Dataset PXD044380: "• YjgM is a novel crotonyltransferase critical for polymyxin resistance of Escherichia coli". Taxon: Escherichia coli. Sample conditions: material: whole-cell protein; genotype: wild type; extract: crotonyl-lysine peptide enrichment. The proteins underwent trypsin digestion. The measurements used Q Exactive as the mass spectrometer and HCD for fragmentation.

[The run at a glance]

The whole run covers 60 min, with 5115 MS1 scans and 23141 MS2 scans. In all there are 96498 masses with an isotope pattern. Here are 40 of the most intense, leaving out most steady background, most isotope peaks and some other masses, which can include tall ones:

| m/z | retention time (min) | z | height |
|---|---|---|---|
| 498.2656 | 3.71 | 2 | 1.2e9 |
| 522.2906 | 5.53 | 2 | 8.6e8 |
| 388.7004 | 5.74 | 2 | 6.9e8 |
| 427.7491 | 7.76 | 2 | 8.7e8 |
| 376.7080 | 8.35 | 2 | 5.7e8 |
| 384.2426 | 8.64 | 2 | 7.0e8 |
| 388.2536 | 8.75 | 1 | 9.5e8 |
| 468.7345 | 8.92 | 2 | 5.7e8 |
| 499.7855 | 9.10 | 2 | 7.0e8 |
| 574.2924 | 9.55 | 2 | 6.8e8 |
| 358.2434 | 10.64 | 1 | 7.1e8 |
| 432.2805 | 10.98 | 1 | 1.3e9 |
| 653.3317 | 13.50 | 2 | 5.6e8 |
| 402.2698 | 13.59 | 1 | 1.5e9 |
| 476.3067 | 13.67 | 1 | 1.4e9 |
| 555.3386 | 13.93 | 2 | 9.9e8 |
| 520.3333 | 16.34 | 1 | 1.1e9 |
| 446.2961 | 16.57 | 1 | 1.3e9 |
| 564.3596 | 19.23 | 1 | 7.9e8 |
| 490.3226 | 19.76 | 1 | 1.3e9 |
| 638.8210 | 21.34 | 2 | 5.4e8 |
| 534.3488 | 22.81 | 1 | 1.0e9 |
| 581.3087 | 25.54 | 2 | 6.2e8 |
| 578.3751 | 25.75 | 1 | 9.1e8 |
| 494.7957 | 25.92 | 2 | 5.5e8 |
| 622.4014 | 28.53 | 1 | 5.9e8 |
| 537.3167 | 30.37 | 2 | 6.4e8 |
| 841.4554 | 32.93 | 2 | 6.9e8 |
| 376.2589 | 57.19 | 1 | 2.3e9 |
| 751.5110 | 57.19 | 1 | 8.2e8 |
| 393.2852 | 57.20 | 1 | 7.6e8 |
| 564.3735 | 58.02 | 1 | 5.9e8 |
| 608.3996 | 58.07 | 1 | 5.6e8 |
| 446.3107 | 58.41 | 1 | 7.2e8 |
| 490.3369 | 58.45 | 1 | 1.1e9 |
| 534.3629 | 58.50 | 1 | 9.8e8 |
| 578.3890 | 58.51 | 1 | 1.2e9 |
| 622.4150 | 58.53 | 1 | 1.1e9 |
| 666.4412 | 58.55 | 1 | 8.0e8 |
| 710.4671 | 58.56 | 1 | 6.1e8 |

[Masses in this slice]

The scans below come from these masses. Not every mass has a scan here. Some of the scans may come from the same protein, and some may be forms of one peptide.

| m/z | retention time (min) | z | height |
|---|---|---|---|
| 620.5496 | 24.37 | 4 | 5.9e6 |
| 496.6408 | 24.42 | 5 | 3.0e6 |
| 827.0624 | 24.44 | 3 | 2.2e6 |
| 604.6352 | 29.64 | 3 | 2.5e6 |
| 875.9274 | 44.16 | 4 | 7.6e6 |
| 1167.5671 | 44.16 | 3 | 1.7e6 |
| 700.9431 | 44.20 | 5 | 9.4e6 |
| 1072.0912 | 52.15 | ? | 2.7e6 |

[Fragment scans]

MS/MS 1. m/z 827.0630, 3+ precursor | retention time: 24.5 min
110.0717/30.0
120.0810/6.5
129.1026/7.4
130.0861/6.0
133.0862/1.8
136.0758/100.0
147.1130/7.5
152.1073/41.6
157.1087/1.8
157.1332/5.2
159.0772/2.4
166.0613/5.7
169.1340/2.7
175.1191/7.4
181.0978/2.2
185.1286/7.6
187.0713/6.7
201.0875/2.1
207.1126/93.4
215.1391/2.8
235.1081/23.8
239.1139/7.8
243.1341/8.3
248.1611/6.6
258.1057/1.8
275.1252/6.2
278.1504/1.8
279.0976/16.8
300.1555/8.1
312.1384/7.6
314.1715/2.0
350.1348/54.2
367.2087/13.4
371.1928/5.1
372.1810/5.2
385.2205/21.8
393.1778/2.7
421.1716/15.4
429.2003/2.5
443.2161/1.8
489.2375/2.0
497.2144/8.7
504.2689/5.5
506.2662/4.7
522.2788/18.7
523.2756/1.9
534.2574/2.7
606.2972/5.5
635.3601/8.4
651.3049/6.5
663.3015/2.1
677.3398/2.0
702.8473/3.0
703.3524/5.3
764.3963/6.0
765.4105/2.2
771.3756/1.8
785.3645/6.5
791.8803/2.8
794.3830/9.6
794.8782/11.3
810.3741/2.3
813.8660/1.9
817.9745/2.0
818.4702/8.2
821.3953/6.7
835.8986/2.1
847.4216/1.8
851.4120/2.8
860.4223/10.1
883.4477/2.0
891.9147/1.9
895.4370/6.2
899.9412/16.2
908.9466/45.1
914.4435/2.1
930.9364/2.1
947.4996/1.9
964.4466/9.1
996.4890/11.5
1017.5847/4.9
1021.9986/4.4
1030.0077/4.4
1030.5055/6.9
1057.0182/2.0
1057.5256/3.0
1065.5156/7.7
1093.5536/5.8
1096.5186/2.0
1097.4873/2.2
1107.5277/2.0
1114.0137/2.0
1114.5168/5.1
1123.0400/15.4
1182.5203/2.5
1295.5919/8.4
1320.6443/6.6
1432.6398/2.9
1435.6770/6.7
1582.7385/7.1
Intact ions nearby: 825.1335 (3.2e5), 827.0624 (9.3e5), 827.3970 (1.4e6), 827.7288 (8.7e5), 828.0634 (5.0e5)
Peak assignments:
110.0717: immonium H
120.0810: immonium F
129.1026: y1-18
130.0861: y1-17
136.0758: immonium Y
147.1130: y1
157.1332: AL-28 internal
159.0772: DA-28 internal
185.1286: AL internal
187.0713: DA internal
207.1126: a2
215.1391: LE-28 internal
235.1081: b2
239.1139: HT internal
243.1341: LE internal
248.1611: y2
275.1252: HH internal
279.0976: YD internal
300.1555: DAL internal
314.1715: ALE internal
350.1348: b3
367.2087: y3-18
385.2205: y3
393.1778: a4
421.1716: b4
429.2003: DALE internal
497.2144: PHFD internal
504.2689: y4-18
522.2788: y4
534.2574: b5
635.3601: y5
663.3015: b6
764.3963: y6
791.8803: y12^2
821.3953: precursor-17^3
851.4120: y13-18^2
860.4223: y13^2
895.4370: y7
899.9412: y14-18^2
908.9466: y14^2
964.4466: y15-18^2
996.4890: y8
1030.0077: y16^2
1030.5055: y16^2 iso1
1057.0182: y17-17^2
1057.5256: y17-17^2 iso1
1065.5156: y17^2
1107.5277: y9-17
1114.5168: y18-17^2
1123.0400: y18^2
Peptide matches:
#1 AYDALEPHFDK[Crotonyl]QTMEIHHTK 90%

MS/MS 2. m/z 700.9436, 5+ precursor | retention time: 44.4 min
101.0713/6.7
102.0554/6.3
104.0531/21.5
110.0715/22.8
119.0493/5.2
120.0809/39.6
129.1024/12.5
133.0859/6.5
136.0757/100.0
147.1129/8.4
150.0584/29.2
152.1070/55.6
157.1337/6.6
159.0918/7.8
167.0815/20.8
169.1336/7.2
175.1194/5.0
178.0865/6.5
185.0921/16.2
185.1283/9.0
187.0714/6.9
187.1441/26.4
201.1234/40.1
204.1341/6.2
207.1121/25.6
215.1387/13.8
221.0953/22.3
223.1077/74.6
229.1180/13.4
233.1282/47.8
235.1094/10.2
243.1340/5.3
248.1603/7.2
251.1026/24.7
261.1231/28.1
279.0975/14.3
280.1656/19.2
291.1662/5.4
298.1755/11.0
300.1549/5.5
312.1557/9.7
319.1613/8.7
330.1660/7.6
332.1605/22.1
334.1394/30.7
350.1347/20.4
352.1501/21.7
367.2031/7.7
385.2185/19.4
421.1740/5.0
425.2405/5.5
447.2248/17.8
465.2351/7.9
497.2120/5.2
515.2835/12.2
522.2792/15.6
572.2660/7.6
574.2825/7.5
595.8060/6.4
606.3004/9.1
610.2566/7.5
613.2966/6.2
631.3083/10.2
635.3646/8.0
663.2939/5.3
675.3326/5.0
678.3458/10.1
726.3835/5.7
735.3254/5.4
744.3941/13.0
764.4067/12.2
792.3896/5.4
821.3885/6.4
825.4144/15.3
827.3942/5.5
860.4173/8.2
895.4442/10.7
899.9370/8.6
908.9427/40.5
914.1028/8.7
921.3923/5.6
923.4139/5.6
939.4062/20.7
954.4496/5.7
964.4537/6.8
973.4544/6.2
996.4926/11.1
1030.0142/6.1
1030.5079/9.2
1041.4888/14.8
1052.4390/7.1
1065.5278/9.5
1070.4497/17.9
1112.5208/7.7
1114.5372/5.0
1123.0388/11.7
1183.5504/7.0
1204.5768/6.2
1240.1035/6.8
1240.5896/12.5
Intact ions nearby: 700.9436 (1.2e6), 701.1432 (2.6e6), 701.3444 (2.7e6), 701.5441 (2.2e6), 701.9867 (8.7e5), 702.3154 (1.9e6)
Relative to scan 1, the neutral mass is about 1021.51 Da heavier. Shared peaks include that scan's y6, y7, y8, y13^2, y14^2, y16^2, y17^2 and y18^2.
Peak assignments:
101.0713: immonium Q
102.0554: immonium E
104.0531: immonium M
110.0715: immonium H
120.0809: immonium F
129.1024: y1-18
136.0757: immonium Y
147.1129: y1
157.1337: AL-28 internal
167.0815: PS-18 internal
185.0921: PS internal
185.1283: AL internal
187.0714: DA internal
187.1441: TL-28 internal
201.1234: SL internal
207.1121: YA-28 internal
215.1387: TL internal
223.1077: a2
233.1282: PY-28 internal
235.1094: YA internal
243.1340: LE internal
248.1603: y2
251.1026: b2
261.1231: PY internal
279.0975: YD internal
280.1656: LPS-18 internal
298.1755: LPS internal
300.1549: DAL internal
312.1557: DK[Crotonyl] internal
332.1605: PYA internal
334.1394: b3-18
350.1347: AYD internal
352.1501: b3
385.2185: y3
421.1740: AYDA internal
447.2248: b4-18
465.2351: b4
497.2120: PHFD internal
522.2792: y4
606.3004: y14^3
631.3083: b6-18
635.3646: y5
744.3941: b7-18
764.4067: y6
821.3885: PHFDK[Crotonyl]Q internal
860.4173: y13^2
895.4442: y7
899.9370: y14-18^2
908.9427: y14^2
964.4537: y15-18^2
996.4926: y8
1030.0142: y16^2
1030.5079: y16^2 iso1
1065.5278: y17^2
1114.5372: y18-17^2
1123.0388: y18^2
1204.5768: y19^2
Peptide matches:
#1 SYTLPSLPYAYDALEPHFDK[Crotonyl]QTMEIHHTK 99%

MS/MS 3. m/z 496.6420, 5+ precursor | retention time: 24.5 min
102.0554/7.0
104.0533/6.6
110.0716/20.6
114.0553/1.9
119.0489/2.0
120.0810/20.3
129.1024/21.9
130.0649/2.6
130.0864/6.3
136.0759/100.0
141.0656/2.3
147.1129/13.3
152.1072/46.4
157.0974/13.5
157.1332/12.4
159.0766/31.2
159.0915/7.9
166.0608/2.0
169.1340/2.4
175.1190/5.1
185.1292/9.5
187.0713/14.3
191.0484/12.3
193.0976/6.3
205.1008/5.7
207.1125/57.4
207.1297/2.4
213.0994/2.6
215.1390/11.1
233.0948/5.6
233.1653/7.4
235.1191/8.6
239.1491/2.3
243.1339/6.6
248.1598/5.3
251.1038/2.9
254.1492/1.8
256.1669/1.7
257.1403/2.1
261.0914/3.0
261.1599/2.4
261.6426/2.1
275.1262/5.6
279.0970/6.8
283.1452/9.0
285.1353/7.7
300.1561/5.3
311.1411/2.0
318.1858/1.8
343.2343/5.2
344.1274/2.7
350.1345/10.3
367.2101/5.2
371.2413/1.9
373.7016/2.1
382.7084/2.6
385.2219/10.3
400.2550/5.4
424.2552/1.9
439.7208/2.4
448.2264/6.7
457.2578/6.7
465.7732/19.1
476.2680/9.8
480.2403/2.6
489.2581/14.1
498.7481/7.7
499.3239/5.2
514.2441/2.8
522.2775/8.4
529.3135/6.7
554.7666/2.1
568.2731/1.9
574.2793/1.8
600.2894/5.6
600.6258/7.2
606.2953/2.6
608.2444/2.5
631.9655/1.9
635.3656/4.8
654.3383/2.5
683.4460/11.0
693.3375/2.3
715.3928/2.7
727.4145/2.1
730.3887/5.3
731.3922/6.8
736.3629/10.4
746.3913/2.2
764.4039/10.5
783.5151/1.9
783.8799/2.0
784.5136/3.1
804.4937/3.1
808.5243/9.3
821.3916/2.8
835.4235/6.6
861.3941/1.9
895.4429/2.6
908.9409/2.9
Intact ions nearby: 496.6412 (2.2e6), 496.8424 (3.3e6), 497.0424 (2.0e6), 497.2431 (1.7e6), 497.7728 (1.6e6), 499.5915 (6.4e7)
Same neutral mass as scan 1, at another charge and at about the same time. The peaks in common include that scan's y1, y2, y3, y4, y5, y6, y7 and y14^2.
Peak assignments:
102.0554: immonium E
104.0533: immonium M
110.0716: immonium H
120.0810: immonium F
129.1024: y1-18
130.0864: y1-17
136.0759: immonium Y
147.1129: y1
207.1125: a2
248.1598: y2
261.6426: y4^2
300.1561: DAL internal
318.1858: y5^2
350.1345: b3
367.2101: y3-18
373.7016: y6-18^2
382.7084: y6^2
385.2219: y3
448.2264: y7^2
489.2581: IHHT internal
498.7481: y8^2
522.2775: y4
606.2953: y14^3
635.3656: y5
693.3375: PHFDK[Crotonyl] internal
746.3913: y6-18
764.4039: y6
821.3916: PHFDK[Crotonyl]Q internal
895.4429: y7
908.9409: y14^2
Peptide matches:
#1 AYDALEPHFDK[Crotonyl]QTMEIHHTK 90%

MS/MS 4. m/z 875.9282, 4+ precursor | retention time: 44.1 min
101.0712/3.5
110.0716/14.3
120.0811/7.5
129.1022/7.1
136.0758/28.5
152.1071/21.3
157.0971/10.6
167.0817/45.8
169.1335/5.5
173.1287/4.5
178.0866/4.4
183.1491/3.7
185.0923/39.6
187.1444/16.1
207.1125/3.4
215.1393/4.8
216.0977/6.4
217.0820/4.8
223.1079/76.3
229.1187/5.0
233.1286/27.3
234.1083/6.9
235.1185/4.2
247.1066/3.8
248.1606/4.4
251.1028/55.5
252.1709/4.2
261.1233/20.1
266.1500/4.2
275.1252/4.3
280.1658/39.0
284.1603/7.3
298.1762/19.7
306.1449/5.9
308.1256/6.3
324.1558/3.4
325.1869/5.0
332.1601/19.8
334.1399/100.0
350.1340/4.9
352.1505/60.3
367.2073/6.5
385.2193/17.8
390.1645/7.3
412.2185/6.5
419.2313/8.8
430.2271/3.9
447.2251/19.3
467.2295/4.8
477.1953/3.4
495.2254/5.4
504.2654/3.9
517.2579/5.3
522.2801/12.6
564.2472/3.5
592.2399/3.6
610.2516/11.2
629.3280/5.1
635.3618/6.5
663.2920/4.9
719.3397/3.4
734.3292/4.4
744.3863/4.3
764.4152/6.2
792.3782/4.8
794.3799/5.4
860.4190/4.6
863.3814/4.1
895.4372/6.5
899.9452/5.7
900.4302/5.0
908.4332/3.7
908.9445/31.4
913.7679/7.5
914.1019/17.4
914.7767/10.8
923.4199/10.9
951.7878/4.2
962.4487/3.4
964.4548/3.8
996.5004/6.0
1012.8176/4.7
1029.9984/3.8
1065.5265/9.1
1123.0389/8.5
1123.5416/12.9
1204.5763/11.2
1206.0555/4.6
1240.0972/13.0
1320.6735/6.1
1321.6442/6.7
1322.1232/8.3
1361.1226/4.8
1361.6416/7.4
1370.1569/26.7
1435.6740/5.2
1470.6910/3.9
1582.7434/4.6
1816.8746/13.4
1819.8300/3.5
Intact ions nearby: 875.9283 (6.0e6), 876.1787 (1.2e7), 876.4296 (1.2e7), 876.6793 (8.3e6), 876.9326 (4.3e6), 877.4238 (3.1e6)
The same neutral mass as scan 2, at another charge and at about the same time. Recurring here: that scan's y7, y8, y13^2, y14^2, y16^2, y17^2, y18^2 and y19^2.
Peak assignments:
101.0712: immonium Q
110.0716: immonium H
120.0811: immonium F
129.1022: y1-18
136.0758: immonium Y
157.0971: PS-28 internal
167.0817: PS-18 internal
185.0923: PS internal
187.1444: TL-28 internal
215.1393: TL internal
223.1079: a2
233.1286: PY-28 internal
235.1185: PH internal
248.1606: y2
251.1028: b2
261.1233: PY internal
275.1252: HH internal
280.1658: LPS-18 internal
298.1762: LPS internal
324.1558: a3
325.1869: K[Crotonyl]Q internal
332.1601: PYA internal
334.1399: b3-18
350.1340: AYD internal
352.1505: b3
367.2073: y3-18
385.2193: y3
447.2251: b4-18
495.2254: PYAY internal
504.2654: y4-18
522.2801: y4
610.2516: PYAYD internal
629.3280: PSLPYA internal
635.3618: y5
744.3863: b7-18
764.4152: y6
860.4190: y13^2
895.4372: y7
899.9452: y14-18^2
900.4302: y14-17^2
908.9445: y14^2
913.7679: y22^3
914.1019: y22^3 iso1
964.4548: y15-18^2
996.5004: y8
1012.8176: y25^3
1029.9984: y16^2
1065.5265: y17^2
1123.0389: y18^2
1123.5416: y18^2 iso1
1204.5763: y19^2
1240.0972: y20^2
1320.6735: y10
1321.6442: y21^2
1361.1226: y22-18^2
1361.6416: y22-17^2
1370.1569: y22^2
1435.6740: y11
1582.7434: y12
1816.8746: y14
Peptide matches:
#1 SYTLPSLPYAYDALEPHFDK[Crotonyl]QTMEIHHTK 99%

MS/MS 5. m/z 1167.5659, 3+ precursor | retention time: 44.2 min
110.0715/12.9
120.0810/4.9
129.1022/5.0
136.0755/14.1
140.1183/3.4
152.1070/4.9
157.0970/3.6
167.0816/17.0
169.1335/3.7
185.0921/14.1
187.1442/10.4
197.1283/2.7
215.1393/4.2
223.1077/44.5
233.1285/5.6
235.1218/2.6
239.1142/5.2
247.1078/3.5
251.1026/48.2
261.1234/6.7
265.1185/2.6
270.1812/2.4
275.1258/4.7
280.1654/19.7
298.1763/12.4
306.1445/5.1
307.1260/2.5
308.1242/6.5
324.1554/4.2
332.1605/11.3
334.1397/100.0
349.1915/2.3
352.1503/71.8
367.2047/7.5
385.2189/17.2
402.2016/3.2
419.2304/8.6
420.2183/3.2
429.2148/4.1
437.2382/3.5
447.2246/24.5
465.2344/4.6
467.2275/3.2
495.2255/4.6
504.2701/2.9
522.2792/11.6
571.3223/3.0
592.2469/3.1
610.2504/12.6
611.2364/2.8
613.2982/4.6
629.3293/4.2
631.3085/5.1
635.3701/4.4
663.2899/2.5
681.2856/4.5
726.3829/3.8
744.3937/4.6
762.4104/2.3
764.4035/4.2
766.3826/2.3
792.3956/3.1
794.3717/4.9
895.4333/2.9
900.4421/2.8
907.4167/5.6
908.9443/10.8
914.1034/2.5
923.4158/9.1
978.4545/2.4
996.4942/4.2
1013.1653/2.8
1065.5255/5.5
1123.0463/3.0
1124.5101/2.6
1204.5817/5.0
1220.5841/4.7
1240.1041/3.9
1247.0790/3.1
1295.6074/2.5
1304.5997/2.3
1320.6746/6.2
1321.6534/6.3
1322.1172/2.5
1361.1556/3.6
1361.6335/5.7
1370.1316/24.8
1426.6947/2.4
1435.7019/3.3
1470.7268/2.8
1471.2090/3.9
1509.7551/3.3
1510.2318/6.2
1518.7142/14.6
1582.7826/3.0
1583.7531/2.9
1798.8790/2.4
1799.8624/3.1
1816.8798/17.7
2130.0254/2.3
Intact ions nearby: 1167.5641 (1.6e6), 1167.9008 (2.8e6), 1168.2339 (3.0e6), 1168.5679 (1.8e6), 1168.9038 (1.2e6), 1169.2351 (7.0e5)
Same neutral mass as scan 2, at another charge and at about the same time. Shared peaks include scan 2's y5, y6, y7, y8, y14^2, y17^2, y18^2 and y19^2.
Peak assignments:
110.0715: immonium H
120.0810: immonium F
129.1022: y1-18
136.0755: immonium Y
157.0970: PS-28 internal
167.0816: PS-18 internal
185.0921: PS internal
187.1442: TL-28 internal
197.1283: TL-18 internal
215.1393: TL internal
223.1077: a2
233.1285: PY-28 internal
239.1142: HT internal
247.1078: YT-18 internal
251.1026: b2
261.1234: PY internal
265.1185: YT internal
275.1258: HH internal
280.1654: LPS-18 internal
298.1763: LPS internal
324.1554: a3
332.1605: PYA internal
334.1397: b3-18
352.1503: b3
367.2047: y3-18
385.2189: y3
437.2382: a4
447.2246: b4-18
465.2344: b4
495.2255: PYAY internal
504.2701: y4-18
522.2792: y4
610.2504: PYAYD internal
629.3293: PSLPYA internal
631.3085: b6-18
635.3701: y5
681.2856: PYAYDA internal
744.3937: b7-18
762.4104: b7
764.4035: y6
895.4333: y7
900.4421: y14-17^2
908.9443: y14^2
996.4942: y8
1065.5255: y17^2
1123.0463: y18^2
1204.5817: y19^2
1240.1041: y20^2
1320.6746: y10
1361.1556: y22-18^2
1361.6335: y22-17^2
1370.1316: y22^2
1426.6947: y23^2
1435.7019: y11
1510.2318: y25-17^2
1518.7142: y25^2
1582.7826: y12
1798.8790: y14-18
1799.8624: y14-17
1816.8798: y14
2130.0254: y17
Peptide matches:
#1 SYTLPSLPYAYDALEPHFDK[Crotonyl]QTMEIHHTK 99%

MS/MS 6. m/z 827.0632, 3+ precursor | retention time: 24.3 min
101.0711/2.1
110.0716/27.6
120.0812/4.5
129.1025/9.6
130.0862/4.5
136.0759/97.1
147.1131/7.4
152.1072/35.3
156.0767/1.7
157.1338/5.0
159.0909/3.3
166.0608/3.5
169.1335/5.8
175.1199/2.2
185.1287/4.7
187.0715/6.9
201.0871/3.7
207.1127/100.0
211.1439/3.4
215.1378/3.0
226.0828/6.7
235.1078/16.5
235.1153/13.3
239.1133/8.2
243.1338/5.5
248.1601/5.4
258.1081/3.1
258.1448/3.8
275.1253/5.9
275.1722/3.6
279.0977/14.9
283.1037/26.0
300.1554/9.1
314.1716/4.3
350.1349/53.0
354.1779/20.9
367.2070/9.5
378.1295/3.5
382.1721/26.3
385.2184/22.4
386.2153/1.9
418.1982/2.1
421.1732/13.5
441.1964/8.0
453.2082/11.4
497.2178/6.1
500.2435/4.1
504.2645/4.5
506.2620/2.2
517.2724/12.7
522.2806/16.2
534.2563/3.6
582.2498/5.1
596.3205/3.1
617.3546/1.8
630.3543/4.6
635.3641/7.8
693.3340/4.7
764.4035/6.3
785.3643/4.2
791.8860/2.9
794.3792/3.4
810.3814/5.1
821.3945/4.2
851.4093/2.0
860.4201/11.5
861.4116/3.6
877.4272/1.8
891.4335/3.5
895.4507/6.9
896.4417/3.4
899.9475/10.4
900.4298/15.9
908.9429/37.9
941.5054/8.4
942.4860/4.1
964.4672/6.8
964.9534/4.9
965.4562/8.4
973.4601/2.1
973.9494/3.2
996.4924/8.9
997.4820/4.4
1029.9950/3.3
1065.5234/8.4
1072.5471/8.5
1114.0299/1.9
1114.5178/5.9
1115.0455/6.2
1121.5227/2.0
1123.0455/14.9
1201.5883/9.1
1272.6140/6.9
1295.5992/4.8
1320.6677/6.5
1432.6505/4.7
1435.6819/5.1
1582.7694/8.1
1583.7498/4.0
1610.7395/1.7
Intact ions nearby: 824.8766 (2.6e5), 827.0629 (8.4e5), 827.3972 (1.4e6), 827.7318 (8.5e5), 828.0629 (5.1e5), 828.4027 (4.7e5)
Same precursor as scan 1 and at about the same time. The peaks in common include that scan's y7, y8, y12^2, y13^2, y14^2, y16^2, y17^2 and y18^2.
Peak assignments:
101.0711: immonium Q
110.0716: immonium H
120.0812: immonium F
129.1025: y1-18
130.0862: y1-17
136.0759: immonium Y
147.1131: y1
157.1338: AL-28 internal
185.1287: AL internal
187.0715: DA internal
207.1127: a2
215.1378: LE-28 internal
235.1078: b2
239.1133: HT internal
243.1338: LE internal
248.1601: y2
275.1253: HH internal
279.0977: YD internal
300.1554: DAL internal
314.1716: ALE internal
350.1349: b3
367.2070: y3-18
385.2184: y3
421.1732: b4
497.2178: PHFD internal
504.2645: y4-18
506.2620: a5
522.2806: y4
534.2563: b5
617.3546: y5-18
635.3641: y5
693.3340: PHFDK[Crotonyl] internal
764.4035: y6
791.8860: y12^2
821.3945: precursor-17^3
851.4093: y13-18^2
860.4201: y13^2
877.4272: y7-18
895.4507: y7
899.9475: y14-18^2
900.4298: y14-17^2
908.9429: y14^2
964.4672: y15-18^2
964.9534: y15-17^2
965.4562: y15-17^2 iso1
973.4601: y15^2
996.4924: y8
1029.9950: y16^2
1065.5234: y17^2
1114.0299: y18-18^2
1114.5178: y18-17^2
1123.0455: y18^2
1320.6677: y10
1435.6819: y11
1582.7694: y12
Peptide matches:
#1 AYDALEPHFDK[Crotonyl]QTMEIHHTK 90%

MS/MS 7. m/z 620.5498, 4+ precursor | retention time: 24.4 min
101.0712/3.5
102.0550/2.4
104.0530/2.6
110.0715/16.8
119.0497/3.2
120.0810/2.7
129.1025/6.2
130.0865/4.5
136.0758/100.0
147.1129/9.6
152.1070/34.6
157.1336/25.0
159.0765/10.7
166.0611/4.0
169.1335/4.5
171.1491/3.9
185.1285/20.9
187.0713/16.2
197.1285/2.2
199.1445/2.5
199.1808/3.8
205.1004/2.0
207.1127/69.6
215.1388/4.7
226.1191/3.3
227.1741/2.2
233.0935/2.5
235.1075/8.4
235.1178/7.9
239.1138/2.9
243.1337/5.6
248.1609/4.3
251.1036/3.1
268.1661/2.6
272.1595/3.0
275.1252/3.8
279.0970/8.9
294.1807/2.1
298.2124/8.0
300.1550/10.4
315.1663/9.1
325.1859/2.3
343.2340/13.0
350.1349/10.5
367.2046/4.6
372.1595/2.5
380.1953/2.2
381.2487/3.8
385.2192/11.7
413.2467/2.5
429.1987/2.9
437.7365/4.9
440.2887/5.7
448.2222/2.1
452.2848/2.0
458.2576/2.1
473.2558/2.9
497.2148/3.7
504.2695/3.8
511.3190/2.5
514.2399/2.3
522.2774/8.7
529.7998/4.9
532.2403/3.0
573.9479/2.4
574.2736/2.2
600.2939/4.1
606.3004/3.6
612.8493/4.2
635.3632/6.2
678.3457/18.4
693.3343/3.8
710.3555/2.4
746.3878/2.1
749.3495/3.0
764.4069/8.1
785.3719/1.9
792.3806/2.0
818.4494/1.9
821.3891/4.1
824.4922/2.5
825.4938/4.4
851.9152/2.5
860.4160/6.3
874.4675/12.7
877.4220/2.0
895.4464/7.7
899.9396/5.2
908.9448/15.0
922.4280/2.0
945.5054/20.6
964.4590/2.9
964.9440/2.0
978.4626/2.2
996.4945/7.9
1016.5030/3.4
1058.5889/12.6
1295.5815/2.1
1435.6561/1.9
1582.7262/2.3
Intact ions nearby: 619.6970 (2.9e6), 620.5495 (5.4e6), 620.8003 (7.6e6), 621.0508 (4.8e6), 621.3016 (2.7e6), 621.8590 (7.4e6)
The same neutral mass as scan 6, in a different charge state and at about the same time. The peaks in common include scan 6's y3, y4, y5, y6, y7, y8, y13^2 and y14^2.
Peak assignments:
101.0712: immonium Q
102.0550: immonium E
104.0530: immonium M
110.0715: immonium H
120.0810: immonium F
129.1025: y1-18
130.0865: y1-17
136.0758: immonium Y
147.1129: y1
157.1336: AL-28 internal
159.0765: DA-28 internal
185.1285: AL internal
187.0713: DA internal
205.1004: TM-28 internal
207.1127: a2
215.1388: LE-28 internal
233.0935: TM internal
235.1075: b2
235.1178: PH internal
239.1138: HT internal
243.1337: LE internal
248.1609: y2
251.1036: YD-28 internal
275.1252: HH internal
279.0970: YD internal
300.1550: DAL internal
325.1859: K[Crotonyl]Q internal
350.1349: b3
380.1953: EIH internal
385.2192: y3
429.1987: DALE internal
448.2222: y7^2
497.2148: PHFD internal
504.2695: y4-18
522.2774: y4
573.9479: y13^3
606.3004: y14^3
635.3632: y5
693.3343: PHFDK[Crotonyl] internal
746.3878: y6-18
764.4069: y6
821.3891: PHFDK[Crotonyl]Q internal
860.4160: y13^2
895.4464: y7
899.9396: y14-18^2
908.9448: y14^2
964.4590: y15-18^2
964.9440: y15-17^2
996.4945: y8
Peptide matches:
#1 AYDALEPHFDK[Crotonyl]QTMEIHHTK 90%

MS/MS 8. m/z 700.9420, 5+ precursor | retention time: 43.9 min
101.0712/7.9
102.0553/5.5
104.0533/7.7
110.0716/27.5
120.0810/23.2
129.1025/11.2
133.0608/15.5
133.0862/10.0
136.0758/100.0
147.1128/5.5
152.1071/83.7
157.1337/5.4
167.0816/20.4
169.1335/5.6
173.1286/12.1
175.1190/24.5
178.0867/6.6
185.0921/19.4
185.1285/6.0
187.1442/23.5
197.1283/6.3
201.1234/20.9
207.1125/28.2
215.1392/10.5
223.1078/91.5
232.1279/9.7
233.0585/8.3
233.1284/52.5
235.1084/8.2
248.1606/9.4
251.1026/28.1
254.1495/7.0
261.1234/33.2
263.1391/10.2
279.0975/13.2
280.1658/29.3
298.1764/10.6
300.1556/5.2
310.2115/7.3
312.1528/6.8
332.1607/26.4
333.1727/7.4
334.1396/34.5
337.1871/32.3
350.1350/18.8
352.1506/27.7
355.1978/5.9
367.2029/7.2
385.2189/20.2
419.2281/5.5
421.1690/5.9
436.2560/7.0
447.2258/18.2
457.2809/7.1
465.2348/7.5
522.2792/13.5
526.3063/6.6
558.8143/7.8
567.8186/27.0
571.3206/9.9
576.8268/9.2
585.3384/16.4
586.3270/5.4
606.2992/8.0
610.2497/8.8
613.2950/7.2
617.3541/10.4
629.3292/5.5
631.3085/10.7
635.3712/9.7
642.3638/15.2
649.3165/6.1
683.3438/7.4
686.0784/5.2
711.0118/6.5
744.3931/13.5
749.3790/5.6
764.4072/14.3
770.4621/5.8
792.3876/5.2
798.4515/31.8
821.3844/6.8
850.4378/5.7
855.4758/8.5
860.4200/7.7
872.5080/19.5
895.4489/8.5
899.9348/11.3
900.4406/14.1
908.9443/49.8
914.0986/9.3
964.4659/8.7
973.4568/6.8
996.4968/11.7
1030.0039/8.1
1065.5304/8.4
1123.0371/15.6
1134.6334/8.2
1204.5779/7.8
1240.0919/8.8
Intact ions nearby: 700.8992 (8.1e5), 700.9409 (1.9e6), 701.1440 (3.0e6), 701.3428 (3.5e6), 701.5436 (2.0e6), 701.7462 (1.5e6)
Same neutral mass as scan 5, in a different charge state and at about the same time. The peaks in common include that scan's y6, y7, y8, y14^2, y17^2, y18^2, y19^2 and y20^2.
Peak assignments:
101.0712: immonium Q
102.0553: immonium E
104.0533: immonium M
110.0716: immonium H
120.0810: immonium F
129.1025: y1-18
136.0758: immonium Y
147.1128: y1
157.1337: AL-28 internal
167.0816: PS-18 internal
173.1286: SL-28 internal
185.0921: PS internal
185.1285: AL internal
187.1442: TL-28 internal
197.1283: TL-18 internal
201.1234: SL internal
207.1125: YA-28 internal
215.1392: TL internal
223.1078: a2
233.1284: PY-28 internal
235.1084: YA internal
248.1606: y2
251.1026: b2
261.1234: PY internal
279.0975: YD internal
280.1658: LPS-18 internal
298.1764: LPS internal
300.1556: DAL internal
332.1607: PYA internal
334.1396: b3-18
350.1350: AYD internal
352.1506: b3
385.2189: y3
421.1690: AYDA internal
447.2258: b4-18
465.2348: b4
522.2792: y4
606.2992: y14^3
610.2497: PYAYD internal
617.3541: y5-18
629.3292: PSLPYA internal
631.3085: b6-18
635.3712: y5
649.3165: b6
744.3931: b7-18
764.4072: y6
860.4200: y13^2
895.4489: y7
899.9348: y14-18^2
900.4406: y14-17^2
908.9443: y14^2
964.4659: y15-18^2
973.4568: y15^2
996.4968: y8
1030.0039: y16^2
1065.5304: y17^2
1123.0371: y18^2
1204.5779: y19^2
1240.0919: y20^2
Peptide matches:
#1 SYTLPSLPYAYDALEPHFDK[Crotonyl]QTMEIHHTK 99%

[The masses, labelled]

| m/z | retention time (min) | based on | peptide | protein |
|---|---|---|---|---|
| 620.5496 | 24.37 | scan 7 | AYDALEPHFDK[Crotonyl]QTMEIHHTK | sodA |
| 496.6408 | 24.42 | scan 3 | AYDALEPHFDK[Crotonyl]QTMEIHHTK | sodA |
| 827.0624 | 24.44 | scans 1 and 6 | AYDALEPHFDK[Crotonyl]QTMEIHHTK | sodA |
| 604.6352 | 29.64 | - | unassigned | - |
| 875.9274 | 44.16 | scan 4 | SYTLPSLPYAYDALEPHFDK[Crotonyl]QTMEIHHTK | sodA |
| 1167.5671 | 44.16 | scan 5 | SYTLPSLPYAYDALEPHFDK[Crotonyl]QTMEIHHTK | sodA |
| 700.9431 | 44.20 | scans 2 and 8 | SYTLPSLPYAYDALEPHFDK[Crotonyl]QTMEIHHTK | sodA |
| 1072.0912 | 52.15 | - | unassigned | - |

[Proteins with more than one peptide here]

- Scans 1, 2, 3, 4, 5, 6, 7 and 8: 2 peptides of Superoxide dismutase [Mn] (sodA, P66828). These scans cover residues 2-30 of its 206 residues.